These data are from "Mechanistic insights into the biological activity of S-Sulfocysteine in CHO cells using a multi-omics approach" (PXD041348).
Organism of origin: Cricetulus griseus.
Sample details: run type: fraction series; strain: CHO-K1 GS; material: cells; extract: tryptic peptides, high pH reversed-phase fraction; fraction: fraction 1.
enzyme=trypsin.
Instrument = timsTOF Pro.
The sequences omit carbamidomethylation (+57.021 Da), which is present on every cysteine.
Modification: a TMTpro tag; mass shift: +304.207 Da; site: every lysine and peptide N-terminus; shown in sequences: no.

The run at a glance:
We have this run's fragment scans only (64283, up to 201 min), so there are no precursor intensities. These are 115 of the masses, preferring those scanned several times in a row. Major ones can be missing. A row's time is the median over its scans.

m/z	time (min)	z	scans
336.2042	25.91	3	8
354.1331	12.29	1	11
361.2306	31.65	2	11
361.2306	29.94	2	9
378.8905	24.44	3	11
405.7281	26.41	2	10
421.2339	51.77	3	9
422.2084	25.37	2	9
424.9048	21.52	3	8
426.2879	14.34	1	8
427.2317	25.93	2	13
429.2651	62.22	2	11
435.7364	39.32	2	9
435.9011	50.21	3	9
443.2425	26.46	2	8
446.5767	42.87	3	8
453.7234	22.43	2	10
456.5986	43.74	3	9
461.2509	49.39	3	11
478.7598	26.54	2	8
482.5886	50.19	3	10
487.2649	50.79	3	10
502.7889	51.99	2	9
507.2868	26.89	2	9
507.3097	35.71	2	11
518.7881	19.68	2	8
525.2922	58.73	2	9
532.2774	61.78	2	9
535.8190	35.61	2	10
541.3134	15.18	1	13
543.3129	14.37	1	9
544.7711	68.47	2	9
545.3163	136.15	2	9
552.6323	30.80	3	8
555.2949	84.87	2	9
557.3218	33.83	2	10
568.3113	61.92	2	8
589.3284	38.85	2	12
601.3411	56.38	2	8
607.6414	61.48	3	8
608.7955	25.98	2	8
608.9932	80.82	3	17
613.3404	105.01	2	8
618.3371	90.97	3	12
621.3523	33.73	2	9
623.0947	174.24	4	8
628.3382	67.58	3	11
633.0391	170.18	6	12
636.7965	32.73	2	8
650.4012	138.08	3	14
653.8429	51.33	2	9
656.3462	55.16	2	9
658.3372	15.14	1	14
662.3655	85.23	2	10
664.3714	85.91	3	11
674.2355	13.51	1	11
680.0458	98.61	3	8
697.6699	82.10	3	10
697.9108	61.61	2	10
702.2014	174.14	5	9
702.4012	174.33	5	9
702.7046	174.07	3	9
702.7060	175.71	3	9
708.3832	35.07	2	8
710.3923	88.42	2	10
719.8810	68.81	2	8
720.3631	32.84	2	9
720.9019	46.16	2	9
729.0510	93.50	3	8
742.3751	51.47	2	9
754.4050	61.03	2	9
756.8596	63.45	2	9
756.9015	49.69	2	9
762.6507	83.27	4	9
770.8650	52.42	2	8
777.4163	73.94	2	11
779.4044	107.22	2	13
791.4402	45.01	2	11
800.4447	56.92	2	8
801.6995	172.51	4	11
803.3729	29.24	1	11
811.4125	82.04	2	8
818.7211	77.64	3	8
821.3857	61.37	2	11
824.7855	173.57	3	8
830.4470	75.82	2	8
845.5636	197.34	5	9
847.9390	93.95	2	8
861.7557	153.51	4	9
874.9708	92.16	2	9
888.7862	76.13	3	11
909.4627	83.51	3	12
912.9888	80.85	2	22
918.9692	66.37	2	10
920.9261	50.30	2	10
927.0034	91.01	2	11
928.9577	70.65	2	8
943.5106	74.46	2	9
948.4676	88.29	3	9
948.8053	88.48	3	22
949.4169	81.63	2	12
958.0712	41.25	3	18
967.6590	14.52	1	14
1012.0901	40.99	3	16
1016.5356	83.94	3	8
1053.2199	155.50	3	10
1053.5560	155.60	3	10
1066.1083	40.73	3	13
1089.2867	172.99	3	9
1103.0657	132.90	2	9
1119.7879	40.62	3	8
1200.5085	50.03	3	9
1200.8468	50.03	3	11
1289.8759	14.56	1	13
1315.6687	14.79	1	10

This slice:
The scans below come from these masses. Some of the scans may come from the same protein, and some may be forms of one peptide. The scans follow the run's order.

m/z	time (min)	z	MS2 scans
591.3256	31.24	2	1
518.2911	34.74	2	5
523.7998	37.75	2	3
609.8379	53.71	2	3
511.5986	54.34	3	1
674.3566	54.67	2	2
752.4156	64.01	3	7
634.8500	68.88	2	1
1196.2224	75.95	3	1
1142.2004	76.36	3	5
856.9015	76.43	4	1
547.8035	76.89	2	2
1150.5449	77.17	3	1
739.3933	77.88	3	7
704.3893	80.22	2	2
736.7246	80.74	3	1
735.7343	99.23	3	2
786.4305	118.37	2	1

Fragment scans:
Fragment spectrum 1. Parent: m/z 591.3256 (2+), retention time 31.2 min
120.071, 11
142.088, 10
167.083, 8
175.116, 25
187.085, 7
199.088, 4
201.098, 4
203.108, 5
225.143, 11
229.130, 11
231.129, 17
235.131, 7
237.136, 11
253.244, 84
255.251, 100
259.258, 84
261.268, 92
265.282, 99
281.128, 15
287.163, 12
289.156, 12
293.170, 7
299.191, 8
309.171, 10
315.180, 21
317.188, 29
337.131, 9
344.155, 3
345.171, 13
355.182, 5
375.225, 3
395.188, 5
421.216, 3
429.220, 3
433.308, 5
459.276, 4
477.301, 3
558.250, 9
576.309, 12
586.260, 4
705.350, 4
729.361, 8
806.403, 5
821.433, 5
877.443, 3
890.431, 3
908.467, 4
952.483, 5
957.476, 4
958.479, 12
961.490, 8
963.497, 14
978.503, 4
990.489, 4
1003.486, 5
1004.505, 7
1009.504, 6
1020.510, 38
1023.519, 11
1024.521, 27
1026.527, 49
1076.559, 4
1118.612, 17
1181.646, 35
Interpretation: ATEGTGSVR (good, 90%)
From: E3 UFM1-protein ligase 1 (Ufl1, A0A8C2LM00)
Ions assigned:
175.116  y_1
395.188  y_8-NH3^2
477.301  b_2
576.309  y_6
705.350  y_7
806.403  y_8
821.433  b_6
908.467  b_7
1181.646  precursor

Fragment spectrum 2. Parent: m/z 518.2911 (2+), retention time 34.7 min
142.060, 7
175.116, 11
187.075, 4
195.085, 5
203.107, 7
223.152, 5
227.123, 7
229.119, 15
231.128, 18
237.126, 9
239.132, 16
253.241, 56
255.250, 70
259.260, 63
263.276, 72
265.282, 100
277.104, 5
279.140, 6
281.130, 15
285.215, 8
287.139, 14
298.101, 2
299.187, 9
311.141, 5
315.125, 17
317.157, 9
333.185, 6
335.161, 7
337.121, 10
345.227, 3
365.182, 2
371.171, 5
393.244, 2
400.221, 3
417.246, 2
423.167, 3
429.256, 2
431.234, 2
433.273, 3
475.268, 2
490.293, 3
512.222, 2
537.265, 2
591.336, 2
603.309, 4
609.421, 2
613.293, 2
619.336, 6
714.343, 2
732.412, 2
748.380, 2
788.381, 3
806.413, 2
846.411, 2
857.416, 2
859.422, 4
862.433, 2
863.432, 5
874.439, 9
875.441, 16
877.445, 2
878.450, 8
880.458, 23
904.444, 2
Interpretation: none found

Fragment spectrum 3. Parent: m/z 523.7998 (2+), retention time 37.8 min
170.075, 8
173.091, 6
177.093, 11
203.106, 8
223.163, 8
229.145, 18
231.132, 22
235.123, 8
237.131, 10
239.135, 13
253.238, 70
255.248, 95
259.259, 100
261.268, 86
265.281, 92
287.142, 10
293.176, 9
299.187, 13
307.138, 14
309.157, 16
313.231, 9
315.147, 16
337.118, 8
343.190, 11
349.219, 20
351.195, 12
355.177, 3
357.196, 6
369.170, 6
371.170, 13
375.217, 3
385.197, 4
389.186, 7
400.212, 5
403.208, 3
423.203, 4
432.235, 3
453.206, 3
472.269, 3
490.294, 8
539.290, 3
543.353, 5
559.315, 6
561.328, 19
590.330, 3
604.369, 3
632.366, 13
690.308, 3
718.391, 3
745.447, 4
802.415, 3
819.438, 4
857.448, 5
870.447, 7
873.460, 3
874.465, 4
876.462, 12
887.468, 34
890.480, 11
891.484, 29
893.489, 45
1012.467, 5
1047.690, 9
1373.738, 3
Interpretation: unidentified

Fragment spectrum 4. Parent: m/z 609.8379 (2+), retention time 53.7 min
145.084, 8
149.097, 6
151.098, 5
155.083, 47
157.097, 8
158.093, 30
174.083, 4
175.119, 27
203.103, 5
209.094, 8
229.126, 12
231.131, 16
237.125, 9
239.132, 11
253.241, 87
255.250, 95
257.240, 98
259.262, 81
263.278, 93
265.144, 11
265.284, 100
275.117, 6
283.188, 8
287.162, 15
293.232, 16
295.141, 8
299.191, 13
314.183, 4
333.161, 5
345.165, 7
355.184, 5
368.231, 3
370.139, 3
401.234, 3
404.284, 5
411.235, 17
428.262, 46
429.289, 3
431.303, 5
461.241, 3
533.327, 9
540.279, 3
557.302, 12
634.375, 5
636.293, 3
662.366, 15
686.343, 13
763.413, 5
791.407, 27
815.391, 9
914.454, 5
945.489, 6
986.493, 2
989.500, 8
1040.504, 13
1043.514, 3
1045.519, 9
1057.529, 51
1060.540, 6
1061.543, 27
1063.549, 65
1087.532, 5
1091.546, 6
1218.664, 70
Interpretation: VEEEPGVR (firm, 99%)
From: Hypoxia up-regulated protein 1 (HYOU1, Q60432)
Ions assigned:
158.093  y_1-NH3
175.119  y_1
314.183  y_3-NH3
404.284  b_1
411.235  y_4-NH3
428.262  y_4
533.327  b_2
540.279  y_5-NH3
557.302  y_5
634.375  a_3
662.366  b_3
686.343  y_6
763.413  a_4
791.407  b_4
815.391  y_7
945.489  b_6
1218.664  precursor

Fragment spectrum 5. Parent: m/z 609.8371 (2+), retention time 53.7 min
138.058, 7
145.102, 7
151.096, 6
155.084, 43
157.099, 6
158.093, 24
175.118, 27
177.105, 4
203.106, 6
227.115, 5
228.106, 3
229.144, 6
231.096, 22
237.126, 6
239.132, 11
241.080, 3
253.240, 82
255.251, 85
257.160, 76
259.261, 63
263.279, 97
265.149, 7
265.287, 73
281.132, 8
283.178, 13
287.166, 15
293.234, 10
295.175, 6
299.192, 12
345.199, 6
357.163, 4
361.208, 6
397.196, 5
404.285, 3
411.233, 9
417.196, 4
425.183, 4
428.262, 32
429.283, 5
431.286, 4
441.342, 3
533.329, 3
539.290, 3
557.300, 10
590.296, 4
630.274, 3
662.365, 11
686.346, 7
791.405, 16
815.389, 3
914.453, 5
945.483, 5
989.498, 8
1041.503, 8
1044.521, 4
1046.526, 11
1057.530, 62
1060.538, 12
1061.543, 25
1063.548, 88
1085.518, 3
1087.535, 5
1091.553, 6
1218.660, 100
Same precursor as scan 4 and at about the same time. Recurring here: scan 4's b_3, b_4, b_6, y_1, y_4, y_5, y_6 and y_7.
Interpretation: VEEEPGVR (firm, 99%)
From: Hypoxia up-regulated protein 1 (HYOU1, Q60432)
Ions assigned:
158.093  y_1-NH3
175.118  y_1
257.160  y_2-NH3
404.285  b_1
411.233  y_4-NH3
428.262  y_4
533.329  b_2
539.290  y_5-H2O
557.300  y_5
662.365  b_3
686.346  y_6
791.405  b_4
815.389  y_7
945.483  b_6
1218.660  precursor

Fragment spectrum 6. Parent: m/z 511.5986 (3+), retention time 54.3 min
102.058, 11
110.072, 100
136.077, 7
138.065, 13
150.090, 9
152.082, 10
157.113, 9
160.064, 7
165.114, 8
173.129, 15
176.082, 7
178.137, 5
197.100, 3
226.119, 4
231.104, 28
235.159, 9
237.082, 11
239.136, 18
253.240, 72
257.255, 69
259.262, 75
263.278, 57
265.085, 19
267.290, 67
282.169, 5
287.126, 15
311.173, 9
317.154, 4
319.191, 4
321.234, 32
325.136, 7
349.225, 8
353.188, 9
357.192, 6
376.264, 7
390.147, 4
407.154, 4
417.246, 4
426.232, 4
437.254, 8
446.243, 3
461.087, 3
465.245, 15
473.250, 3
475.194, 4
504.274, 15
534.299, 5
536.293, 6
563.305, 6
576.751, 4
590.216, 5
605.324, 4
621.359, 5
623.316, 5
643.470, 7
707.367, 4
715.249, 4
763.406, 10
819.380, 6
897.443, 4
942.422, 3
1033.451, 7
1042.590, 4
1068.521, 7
Interpretation: CALNEHSLER (good, 90%)
From: Sorting nexin-29 isoform X1 (Snx29, A0A9J7JXD5)
Ions assigned:
110.072  imm H
417.246  y_3
437.254  a_1
465.245  b_1
504.274  y_4
621.359  a_3
623.316  y_5-H2O
763.406  b_4

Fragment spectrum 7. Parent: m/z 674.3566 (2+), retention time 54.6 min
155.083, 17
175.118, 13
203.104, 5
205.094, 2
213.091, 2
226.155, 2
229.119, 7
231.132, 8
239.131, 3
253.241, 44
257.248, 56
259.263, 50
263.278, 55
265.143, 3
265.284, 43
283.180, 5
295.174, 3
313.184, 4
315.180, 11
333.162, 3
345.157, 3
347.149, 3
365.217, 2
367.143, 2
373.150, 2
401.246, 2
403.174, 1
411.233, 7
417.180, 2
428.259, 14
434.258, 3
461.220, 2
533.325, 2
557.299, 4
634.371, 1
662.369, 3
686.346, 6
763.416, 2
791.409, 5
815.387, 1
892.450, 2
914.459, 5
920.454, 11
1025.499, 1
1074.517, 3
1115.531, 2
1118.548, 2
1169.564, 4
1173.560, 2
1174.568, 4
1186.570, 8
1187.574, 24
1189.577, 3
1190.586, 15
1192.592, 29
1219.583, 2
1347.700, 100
Relative to scan 4, this peptide measures about 129.04 Da heavier. The peaks in common include that scan's y_1, y_4, y_5, y_6 and y_7. Moved by the same mass: that scan's b_1 to 533.325 (b_2 here), b_2 to 662.369 (b_3 here), b_3 to 791.409 (b_4 here), b_4 to 920.454 (b_5 here), b_6 to 1074.517 (b_7 here).
Interpretation: EVEEEPGVR (good, 90%)
From: Hypoxia up-regulated protein 1 (HYOU1, Q60432)
Ions assigned:
175.118  y_1
411.233  y_4-NH3
428.259  y_4
434.258  b_1
533.325  b_2
557.299  y_5
634.371  a_3
662.369  b_3
686.346  y_6
763.416  a_4
791.409  b_4
815.387  y_7
914.459  y_8
920.454  b_5
1074.517  b_7
1347.700  precursor

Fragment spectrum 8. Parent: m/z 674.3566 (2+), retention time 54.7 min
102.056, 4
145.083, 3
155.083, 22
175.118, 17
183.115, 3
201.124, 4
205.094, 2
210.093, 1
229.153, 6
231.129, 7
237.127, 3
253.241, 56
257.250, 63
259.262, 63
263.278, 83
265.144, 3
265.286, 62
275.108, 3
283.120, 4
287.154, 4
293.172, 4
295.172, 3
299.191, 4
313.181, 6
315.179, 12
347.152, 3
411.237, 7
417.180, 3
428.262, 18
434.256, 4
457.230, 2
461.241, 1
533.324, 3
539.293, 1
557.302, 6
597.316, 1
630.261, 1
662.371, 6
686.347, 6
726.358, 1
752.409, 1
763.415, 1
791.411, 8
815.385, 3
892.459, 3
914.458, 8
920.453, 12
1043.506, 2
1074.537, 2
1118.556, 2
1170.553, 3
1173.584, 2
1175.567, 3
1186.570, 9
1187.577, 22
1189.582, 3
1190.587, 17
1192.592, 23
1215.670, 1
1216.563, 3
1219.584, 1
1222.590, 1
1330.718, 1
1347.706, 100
The same precursor as scan 7 and at about the same time. The peaks in common include scan 7's b_5, b_7, y_1, y_4, y_5, y_6, y_7 and y_8.
Interpretation: EVEEEPGVR (good, 90%)
From: Hypoxia up-regulated protein 1 (HYOU1, Q60432)
Ions assigned:
102.056  imm E
175.118  y_1
411.237  y_4-NH3
428.262  y_4
434.256  b_1
533.324  b_2
539.293  y_5-H2O
557.302  y_5
662.371  b_3
686.347  y_6
763.415  a_4
791.411  b_4
815.385  y_7
892.459  a_5
914.458  y_8
920.453  b_5
1074.537  b_7
1173.584  b_8
1347.706  precursor

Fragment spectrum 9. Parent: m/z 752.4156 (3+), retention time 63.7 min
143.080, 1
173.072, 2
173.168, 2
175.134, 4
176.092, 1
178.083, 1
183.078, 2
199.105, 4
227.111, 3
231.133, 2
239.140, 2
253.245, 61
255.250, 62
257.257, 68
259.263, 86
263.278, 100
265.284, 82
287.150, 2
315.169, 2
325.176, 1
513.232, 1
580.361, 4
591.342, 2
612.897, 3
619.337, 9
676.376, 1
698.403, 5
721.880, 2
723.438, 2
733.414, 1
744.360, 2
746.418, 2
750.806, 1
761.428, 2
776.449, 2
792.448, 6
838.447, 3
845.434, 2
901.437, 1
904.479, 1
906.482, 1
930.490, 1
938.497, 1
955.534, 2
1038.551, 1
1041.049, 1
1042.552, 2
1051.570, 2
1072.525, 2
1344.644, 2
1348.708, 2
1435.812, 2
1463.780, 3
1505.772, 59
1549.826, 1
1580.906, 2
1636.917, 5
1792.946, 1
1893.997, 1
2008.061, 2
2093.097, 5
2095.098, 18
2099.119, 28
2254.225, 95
Interpretation: GDAAPEGEKPDEK (good, 90%)
From: Hypoxia up-regulated protein 1 (HYOU1, Q60432)
Ions assigned:
580.361  y_2
591.342  a_4
619.337  b_4
746.418  precursor-H2O^3
761.428  y_8-H2O^2
792.448  y_4
838.447  b_11^2
845.434  b_6
938.497  y_12-H2O^2
1435.812  a_9
1463.780  b_9
1636.917  y_9
1893.997  y_12

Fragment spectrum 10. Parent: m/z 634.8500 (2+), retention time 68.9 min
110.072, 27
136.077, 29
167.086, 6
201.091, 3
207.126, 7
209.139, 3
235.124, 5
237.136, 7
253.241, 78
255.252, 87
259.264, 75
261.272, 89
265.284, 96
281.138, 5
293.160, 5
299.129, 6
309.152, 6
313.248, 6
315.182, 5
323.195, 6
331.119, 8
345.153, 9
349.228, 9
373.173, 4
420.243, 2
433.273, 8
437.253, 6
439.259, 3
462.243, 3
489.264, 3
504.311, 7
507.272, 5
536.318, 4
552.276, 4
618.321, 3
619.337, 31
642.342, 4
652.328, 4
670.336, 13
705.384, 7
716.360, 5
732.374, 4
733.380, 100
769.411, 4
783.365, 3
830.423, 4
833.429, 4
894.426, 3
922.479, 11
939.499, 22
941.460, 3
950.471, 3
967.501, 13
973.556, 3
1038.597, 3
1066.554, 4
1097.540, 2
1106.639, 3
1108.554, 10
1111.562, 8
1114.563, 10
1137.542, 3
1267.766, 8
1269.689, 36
Interpretation: QADNPHVAL (firm, 99%)
From: Hypoxia up-regulated protein 1 (HYOU1, Q60432)
Ions assigned:
110.072  imm H
433.273  b_1
504.311  b_2
536.318  y_5
619.337  b_3
705.384  a_4
716.360  b_4-NH3
733.380  b_4
830.423  b_5
939.499  a_6
950.471  b_6-NH3
967.501  b_6
1066.554  b_7

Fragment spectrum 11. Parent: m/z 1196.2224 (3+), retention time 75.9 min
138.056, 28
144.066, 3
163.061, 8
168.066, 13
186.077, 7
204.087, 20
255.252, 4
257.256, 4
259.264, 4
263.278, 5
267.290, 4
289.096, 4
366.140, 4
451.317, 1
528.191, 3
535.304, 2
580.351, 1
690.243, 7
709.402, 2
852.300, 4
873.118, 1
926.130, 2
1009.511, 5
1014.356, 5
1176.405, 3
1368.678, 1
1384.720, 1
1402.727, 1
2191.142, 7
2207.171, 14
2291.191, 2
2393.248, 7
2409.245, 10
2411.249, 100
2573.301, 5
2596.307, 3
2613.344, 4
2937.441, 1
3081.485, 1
Interpretation: TEPPLN(+1378.48)ATAGDQEEK (good, 90%)
From: Hypoxia up-regulated protein 1 (HYOU1, Q60432)
Ions assigned:
138.056  HexNAc fragment oxonium
144.066  HexNAc fragment oxonium
168.066  HexNAc-2H2O oxonium
186.077  HexNAc-H2O oxonium
204.087  HexNAc oxonium
366.140  HexHexNAc oxonium
451.317  y_1
528.191  Hex2HexNAc oxonium
535.304  b_2
580.351  y_2
709.402  y_3
926.130  Y3^3
1009.511  y_6
2411.249  Y1

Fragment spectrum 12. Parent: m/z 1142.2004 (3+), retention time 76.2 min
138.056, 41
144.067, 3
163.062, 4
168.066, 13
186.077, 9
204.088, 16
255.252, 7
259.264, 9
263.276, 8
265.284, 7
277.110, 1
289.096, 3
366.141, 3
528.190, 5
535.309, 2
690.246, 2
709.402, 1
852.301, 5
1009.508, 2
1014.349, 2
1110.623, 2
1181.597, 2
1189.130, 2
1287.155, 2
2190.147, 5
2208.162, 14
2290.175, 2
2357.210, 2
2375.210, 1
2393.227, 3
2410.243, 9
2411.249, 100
Interpretation: TEPPLN(+1216.42)ATAGDQEEK (good, 90%)
From: Hypoxia up-regulated protein 1 (HYOU1, Q60432)
Ions assigned:
138.056  HexNAc fragment oxonium
144.067  HexNAc fragment oxonium
168.066  HexNAc-2H2O oxonium
186.077  HexNAc-H2O oxonium
204.088  HexNAc oxonium
366.141  HexHexNAc oxonium
528.190  Hex2HexNAc oxonium
535.309  b_2
709.402  y_3
1009.508  y_6
1110.623  b_8-H2O
1181.597  y_8
2208.162  Y0
2411.249  Y1

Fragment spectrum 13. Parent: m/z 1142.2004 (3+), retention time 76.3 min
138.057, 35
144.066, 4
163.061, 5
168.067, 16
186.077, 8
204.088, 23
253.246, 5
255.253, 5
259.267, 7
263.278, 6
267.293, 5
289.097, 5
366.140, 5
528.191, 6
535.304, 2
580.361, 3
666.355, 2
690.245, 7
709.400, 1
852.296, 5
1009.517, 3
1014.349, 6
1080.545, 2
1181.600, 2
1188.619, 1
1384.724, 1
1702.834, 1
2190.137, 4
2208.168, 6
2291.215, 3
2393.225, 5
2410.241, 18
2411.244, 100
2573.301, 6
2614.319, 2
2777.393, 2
Interpretation: TEPPLN(+1216.42)ATAGDQEEK (good, 90%)
From: Hypoxia up-regulated protein 1 (HYOU1, Q60432)
Ions assigned:
138.057  HexNAc fragment oxonium
144.066  HexNAc fragment oxonium
168.067  HexNAc-2H2O oxonium
186.077  HexNAc-H2O oxonium
204.088  HexNAc oxonium
366.140  HexHexNAc oxonium
528.191  Hex2HexNAc oxonium
535.304  b_2
580.361  y_2
709.400  y_3
1009.517  y_6
1080.545  y_7
1181.600  y_8
2208.168  Y0
2411.244  Y1
2614.319  Y2

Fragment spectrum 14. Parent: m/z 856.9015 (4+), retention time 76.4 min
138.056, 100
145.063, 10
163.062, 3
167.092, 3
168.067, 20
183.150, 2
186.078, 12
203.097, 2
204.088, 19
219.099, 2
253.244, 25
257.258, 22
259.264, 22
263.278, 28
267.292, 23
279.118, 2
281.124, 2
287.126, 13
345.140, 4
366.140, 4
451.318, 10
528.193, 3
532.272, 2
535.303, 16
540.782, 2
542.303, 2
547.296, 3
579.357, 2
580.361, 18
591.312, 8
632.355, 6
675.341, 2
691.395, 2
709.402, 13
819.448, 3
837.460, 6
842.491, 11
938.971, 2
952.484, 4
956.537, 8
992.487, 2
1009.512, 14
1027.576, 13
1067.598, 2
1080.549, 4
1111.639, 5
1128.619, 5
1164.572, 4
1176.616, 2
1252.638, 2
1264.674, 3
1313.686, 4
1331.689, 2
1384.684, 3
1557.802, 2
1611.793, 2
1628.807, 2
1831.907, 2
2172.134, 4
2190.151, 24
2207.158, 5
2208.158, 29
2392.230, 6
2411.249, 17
Interpretation: TEPPLN(+1216.42)ATAGDQEEK (good, 90%)
From: Hypoxia up-regulated protein 1 (HYOU1, Q60432)
Ions assigned:
138.056  HexNAc fragment oxonium
168.067  HexNAc-2H2O oxonium
186.078  HexNAc-H2O oxonium
204.088  HexNAc oxonium
345.140  internal-TAGD
366.140  HexHexNAc oxonium
451.318  y_1
528.193  Hex2HexNAc oxonium
535.303  b_2
540.782  y_7^2
580.361  y_2
632.355  b_3
691.395  y_3-H2O
709.402  y_3
819.448  y_4-H2O
837.460  y_4
842.491  b_5
952.484  y_5
956.537  b_6
992.487  y_6-NH3
1009.512  y_6
1027.576  b_7
1080.549  y_7
1128.619  b_8
1164.572  y_8-NH3
1252.638  y_9
1611.793  b_13-NH3
1628.807  b_13
2208.158  Y0
2411.249  Y1

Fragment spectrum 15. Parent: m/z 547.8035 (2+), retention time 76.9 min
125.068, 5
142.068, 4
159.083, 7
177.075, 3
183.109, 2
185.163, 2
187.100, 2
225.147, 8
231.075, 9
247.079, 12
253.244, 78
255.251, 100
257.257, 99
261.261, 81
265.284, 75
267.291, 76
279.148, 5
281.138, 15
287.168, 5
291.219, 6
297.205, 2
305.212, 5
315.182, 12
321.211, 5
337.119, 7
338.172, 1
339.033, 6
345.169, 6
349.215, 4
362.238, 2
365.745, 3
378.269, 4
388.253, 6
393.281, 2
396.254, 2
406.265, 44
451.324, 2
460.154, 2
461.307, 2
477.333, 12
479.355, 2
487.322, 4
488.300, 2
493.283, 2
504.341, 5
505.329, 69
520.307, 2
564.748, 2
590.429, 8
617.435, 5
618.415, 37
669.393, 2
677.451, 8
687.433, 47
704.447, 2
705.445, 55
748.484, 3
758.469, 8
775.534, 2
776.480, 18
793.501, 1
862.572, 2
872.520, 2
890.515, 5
Interpretation: TVLSANAD (good, 95%)
From: Hypoxia up-regulated protein 1 (HYOU1, Q60432)
Ions assigned:
305.212  cleaved tag
378.269  a_1
406.265  b_1
477.333  a_2
487.322  b_2-H2O
505.329  b_2
590.429  a_3
618.415  b_3
677.451  a_4
687.433  b_4-H2O
705.445  b_4
748.484  a_5
758.469  b_5-H2O
776.480  b_5
872.520  b_6-H2O
890.515  b_6

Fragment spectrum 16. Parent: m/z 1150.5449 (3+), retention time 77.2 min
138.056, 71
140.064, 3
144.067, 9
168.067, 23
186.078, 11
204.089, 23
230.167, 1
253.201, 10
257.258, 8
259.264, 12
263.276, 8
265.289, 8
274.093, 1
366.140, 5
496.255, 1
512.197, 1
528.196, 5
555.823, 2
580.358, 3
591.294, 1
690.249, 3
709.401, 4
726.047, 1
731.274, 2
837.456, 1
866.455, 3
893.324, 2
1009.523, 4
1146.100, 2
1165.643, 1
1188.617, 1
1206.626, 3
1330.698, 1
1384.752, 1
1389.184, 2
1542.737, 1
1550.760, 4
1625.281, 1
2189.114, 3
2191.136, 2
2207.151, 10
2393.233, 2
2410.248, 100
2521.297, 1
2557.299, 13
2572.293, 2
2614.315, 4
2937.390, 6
Interpretation: TEPPLN(+1241.45)ATAGDQEEK (good, 90%)
From: Hypoxia up-regulated protein 1 (HYOU1, Q60432)
Ions assigned:
138.056  HexNAc fragment oxonium
144.067  HexNAc fragment oxonium
168.067  HexNAc-2H2O oxonium
186.078  HexNAc-H2O oxonium
204.089  HexNAc oxonium
366.140  HexHexNAc oxonium
496.255  y_6-H2O^2
512.197  HexHexNAcFuc oxonium
528.196  Hex2HexNAc oxonium
580.358  y_2
591.294  y_8^2
709.401  y_3
837.456  y_4
2557.299  Y1+Fuc
2614.315  Y2

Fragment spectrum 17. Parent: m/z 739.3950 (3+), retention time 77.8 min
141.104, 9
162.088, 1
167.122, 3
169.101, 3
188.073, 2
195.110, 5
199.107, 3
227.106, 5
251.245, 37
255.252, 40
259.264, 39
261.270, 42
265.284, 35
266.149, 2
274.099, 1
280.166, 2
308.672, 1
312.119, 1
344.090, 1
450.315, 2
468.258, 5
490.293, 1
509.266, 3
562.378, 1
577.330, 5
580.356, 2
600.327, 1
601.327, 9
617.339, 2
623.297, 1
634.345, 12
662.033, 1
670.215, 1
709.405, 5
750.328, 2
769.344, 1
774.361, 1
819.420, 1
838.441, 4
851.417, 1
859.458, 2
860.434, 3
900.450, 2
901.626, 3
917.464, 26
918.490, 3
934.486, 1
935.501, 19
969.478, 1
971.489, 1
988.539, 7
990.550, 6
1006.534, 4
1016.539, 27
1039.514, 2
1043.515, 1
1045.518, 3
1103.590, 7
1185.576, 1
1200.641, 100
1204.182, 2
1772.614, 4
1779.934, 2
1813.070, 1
Interpretation: GQSGPEGVPPAPEEEK (firm, 99%)
From: Hypoxia up-regulated protein 1 (HYOU1, Q60432)
Ions assigned:
266.149  internal-PPA
468.258  y_5^2
490.293  b_2
577.330  b_3
580.356  y_2
634.345  b_4
709.405  y_3
838.441  y_4
860.434  b_6
900.450  b_7-NH3
917.464  b_7
935.501  y_5
988.539  y_6-H2O
1006.534  y_6
1016.539  b_8
1103.590  y_7
1200.641  y_8

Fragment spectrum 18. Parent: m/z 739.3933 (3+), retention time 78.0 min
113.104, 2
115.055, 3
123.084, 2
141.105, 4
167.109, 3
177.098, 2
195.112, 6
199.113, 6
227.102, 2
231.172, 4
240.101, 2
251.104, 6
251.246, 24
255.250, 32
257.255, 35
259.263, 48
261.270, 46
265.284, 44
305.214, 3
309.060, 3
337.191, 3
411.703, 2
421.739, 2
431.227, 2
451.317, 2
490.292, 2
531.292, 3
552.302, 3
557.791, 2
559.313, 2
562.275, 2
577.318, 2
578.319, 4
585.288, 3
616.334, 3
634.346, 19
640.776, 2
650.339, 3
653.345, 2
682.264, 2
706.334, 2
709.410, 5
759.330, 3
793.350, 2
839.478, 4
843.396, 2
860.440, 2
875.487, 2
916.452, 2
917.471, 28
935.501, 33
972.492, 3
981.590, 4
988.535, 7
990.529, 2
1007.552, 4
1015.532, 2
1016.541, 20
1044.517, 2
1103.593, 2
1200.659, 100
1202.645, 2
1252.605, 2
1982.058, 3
The same precursor as scan 17 and at about the same time. The peaks in common include scan 17's b_4, b_6, b_7, b_8, y_3, y_5, y_7 and y_8.
Interpretation: GQSGPEGVPPAPEEEK (firm, 99%)
From: Hypoxia up-regulated protein 1 (HYOU1, Q60432)
Ions assigned:
305.214  cleaved tag
451.317  y_1
490.292  b_2
552.302  y_7^2
559.313  b_3-H2O
577.318  b_3
616.334  b_4-H2O
634.346  b_4
709.410  y_3
860.440  b_6
917.471  b_7
935.501  y_5
988.535  y_6-H2O
1016.541  b_8
1103.593  y_7
1200.659  y_8

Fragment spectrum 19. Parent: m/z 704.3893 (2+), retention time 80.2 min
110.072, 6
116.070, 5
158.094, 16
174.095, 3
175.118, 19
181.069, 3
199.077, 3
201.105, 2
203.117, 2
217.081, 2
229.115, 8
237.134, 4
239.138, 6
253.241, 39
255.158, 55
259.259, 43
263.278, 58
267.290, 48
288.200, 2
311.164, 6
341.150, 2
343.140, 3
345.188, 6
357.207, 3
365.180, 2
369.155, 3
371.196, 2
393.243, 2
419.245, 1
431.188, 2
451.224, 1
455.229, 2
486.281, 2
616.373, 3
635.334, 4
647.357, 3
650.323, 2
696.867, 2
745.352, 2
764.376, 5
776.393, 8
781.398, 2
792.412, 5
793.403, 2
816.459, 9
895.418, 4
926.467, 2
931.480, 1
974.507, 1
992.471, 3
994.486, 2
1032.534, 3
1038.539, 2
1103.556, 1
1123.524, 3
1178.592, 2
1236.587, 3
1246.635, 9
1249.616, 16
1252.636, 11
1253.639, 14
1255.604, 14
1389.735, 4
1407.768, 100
Interpretation: not identified

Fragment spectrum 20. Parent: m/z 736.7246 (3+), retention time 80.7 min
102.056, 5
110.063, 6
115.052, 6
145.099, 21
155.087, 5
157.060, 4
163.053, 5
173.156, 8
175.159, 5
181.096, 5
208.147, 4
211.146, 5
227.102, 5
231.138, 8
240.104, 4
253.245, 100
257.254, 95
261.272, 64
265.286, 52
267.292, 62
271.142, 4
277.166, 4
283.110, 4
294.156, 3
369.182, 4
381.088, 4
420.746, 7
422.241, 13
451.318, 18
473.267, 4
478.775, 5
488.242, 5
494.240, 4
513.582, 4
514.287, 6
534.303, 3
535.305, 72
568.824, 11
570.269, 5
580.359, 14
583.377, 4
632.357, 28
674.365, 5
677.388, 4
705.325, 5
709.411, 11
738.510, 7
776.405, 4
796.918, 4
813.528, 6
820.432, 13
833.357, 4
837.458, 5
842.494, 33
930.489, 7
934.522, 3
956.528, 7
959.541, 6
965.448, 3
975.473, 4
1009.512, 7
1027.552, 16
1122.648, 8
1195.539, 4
Interpretation: TEPPLNATAGDQEEK (firm, 99%)
From: Hypoxia up-regulated protein 1 (HYOU1, Q60432)
Ions assigned:
102.056  imm E
422.241  internal-PPLN
451.318  y_1
535.305  b_2
580.359  y_2
632.357  b_3
709.411  y_3
820.432  y_4-NH3
837.458  y_4
842.494  b_5
956.528  b_6
1009.512  y_6

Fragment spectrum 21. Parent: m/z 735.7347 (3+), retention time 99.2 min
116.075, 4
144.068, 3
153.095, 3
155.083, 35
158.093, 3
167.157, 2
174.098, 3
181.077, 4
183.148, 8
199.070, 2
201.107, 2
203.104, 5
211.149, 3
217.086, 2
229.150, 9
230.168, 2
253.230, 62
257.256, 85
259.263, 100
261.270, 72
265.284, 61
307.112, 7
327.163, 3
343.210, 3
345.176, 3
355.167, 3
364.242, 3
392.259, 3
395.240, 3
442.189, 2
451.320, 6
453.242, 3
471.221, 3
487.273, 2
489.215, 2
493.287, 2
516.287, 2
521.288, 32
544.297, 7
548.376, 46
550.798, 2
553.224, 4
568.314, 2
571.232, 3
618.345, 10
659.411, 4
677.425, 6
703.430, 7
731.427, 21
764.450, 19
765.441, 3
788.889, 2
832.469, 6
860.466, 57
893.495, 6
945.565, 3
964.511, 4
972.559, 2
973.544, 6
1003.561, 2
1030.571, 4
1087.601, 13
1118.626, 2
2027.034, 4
Interpretation: SEPLELGGPGAESEPK (firm, 99%)
From: Hypoxia up-regulated protein 1 (HYOU1, Q60432)
Ions assigned:
451.320  y_1
493.287  a_2
521.288  b_2
548.376  y_2
550.798  y_8-H2O^2
618.345  b_3
659.411  y_3-H2O
677.425  y_3
703.430  a_4
731.427  b_4
764.450  y_4
832.469  a_5
860.466  b_5
893.495  y_5
945.565  a_6
964.511  y_6
973.544  b_6
1030.571  b_7
1087.601  b_8

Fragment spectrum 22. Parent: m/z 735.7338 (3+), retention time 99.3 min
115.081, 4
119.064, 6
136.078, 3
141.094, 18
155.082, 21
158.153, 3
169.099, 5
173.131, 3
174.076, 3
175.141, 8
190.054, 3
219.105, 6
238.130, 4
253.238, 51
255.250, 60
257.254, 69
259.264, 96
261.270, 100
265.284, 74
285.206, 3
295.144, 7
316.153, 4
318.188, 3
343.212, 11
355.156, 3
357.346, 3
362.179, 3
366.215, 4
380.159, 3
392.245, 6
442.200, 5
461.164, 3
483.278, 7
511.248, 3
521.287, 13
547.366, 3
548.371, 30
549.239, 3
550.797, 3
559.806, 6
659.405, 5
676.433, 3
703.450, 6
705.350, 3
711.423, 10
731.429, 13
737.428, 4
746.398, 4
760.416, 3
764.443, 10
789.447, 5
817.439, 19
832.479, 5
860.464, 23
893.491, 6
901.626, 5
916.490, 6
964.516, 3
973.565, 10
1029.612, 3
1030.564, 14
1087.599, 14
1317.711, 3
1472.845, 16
The same precursor as scan 21 and at about the same time. Recurring here: that scan's b_5, b_6, b_7, b_8, y_2, y_4, y_5 and y_6.
Interpretation: SEPLELGGPGAESEPK (firm, 99%)
From: Hypoxia up-regulated protein 1 (HYOU1, Q60432)
Ions assigned:
392.245  b_1
521.287  b_2
548.371  y_2
550.797  y_8-H2O^2
559.806  y_8^2
659.405  y_3-H2O
731.429  b_4
764.443  y_4
860.464  b_5
893.491  y_5
964.516  y_6
973.565  b_6
1030.564  b_7
1087.599  b_8

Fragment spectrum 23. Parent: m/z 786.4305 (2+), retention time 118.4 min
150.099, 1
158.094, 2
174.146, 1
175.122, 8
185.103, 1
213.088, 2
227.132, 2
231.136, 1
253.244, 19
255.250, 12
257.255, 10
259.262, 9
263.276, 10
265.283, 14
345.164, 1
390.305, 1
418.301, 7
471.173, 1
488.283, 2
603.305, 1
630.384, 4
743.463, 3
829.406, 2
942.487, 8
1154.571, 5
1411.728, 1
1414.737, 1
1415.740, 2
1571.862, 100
Interpretation: LPDLPEDELAR (firm, 99%)
From: Hypoxia up-regulated protein 1 (HYOU1, Q60432)
Ions assigned:
158.094  y_1-NH3
175.122  y_1
390.305  a_1
418.301  b_1
488.283  y_4
603.305  y_5
630.384  b_3
743.463  b_4
829.406  y_7
942.487  y_8
1154.571  y_10
1571.862  precursor

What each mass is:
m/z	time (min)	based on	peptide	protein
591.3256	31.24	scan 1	ATEGTGSVR	Ufl1
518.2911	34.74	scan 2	no label	-
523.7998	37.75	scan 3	no label	-
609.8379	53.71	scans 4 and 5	VEEEPGVR	HYOU1
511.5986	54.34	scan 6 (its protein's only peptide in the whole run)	CALNEHSLER	Snx29 (rests on one peptide)
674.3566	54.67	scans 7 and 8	EVEEEPGVR	HYOU1
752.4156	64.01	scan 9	GDAAPEGEKPDEK	HYOU1
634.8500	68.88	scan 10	QADNPHVAL	HYOU1
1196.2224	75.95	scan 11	TEPPLN(+1378.48)ATAGDQEEK	HYOU1
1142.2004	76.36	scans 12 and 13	TEPPLN(+1216.42)ATAGDQEEK	HYOU1
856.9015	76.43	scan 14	TEPPLN(+1216.42)ATAGDQEEK	HYOU1
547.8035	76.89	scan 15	TVLSANAD	HYOU1
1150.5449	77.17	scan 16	TEPPLN(+1241.45)ATAGDQEEK	HYOU1
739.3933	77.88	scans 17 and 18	GQSGPEGVPPAPEEEK	HYOU1
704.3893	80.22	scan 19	no label	-
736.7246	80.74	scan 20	TEPPLNATAGDQEEK	HYOU1
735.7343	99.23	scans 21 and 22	SEPLELGGPGAESEPK	HYOU1
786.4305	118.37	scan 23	LPDLPEDELAR	HYOU1

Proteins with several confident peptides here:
- Scans 4, 5, 7, 8, 9, 10, 11, 12, 13, 14, 15, 16, 17, 18, 20, 21, 22 and 23: 9 peptides of Hypoxia up-regulated protein 1 (HYOU1, Q60432). These scans cover residues 107-115, 318-325, 452-460, 643-655, 670-685, 708-718, 926-940 and 969-984 of its 999 residues.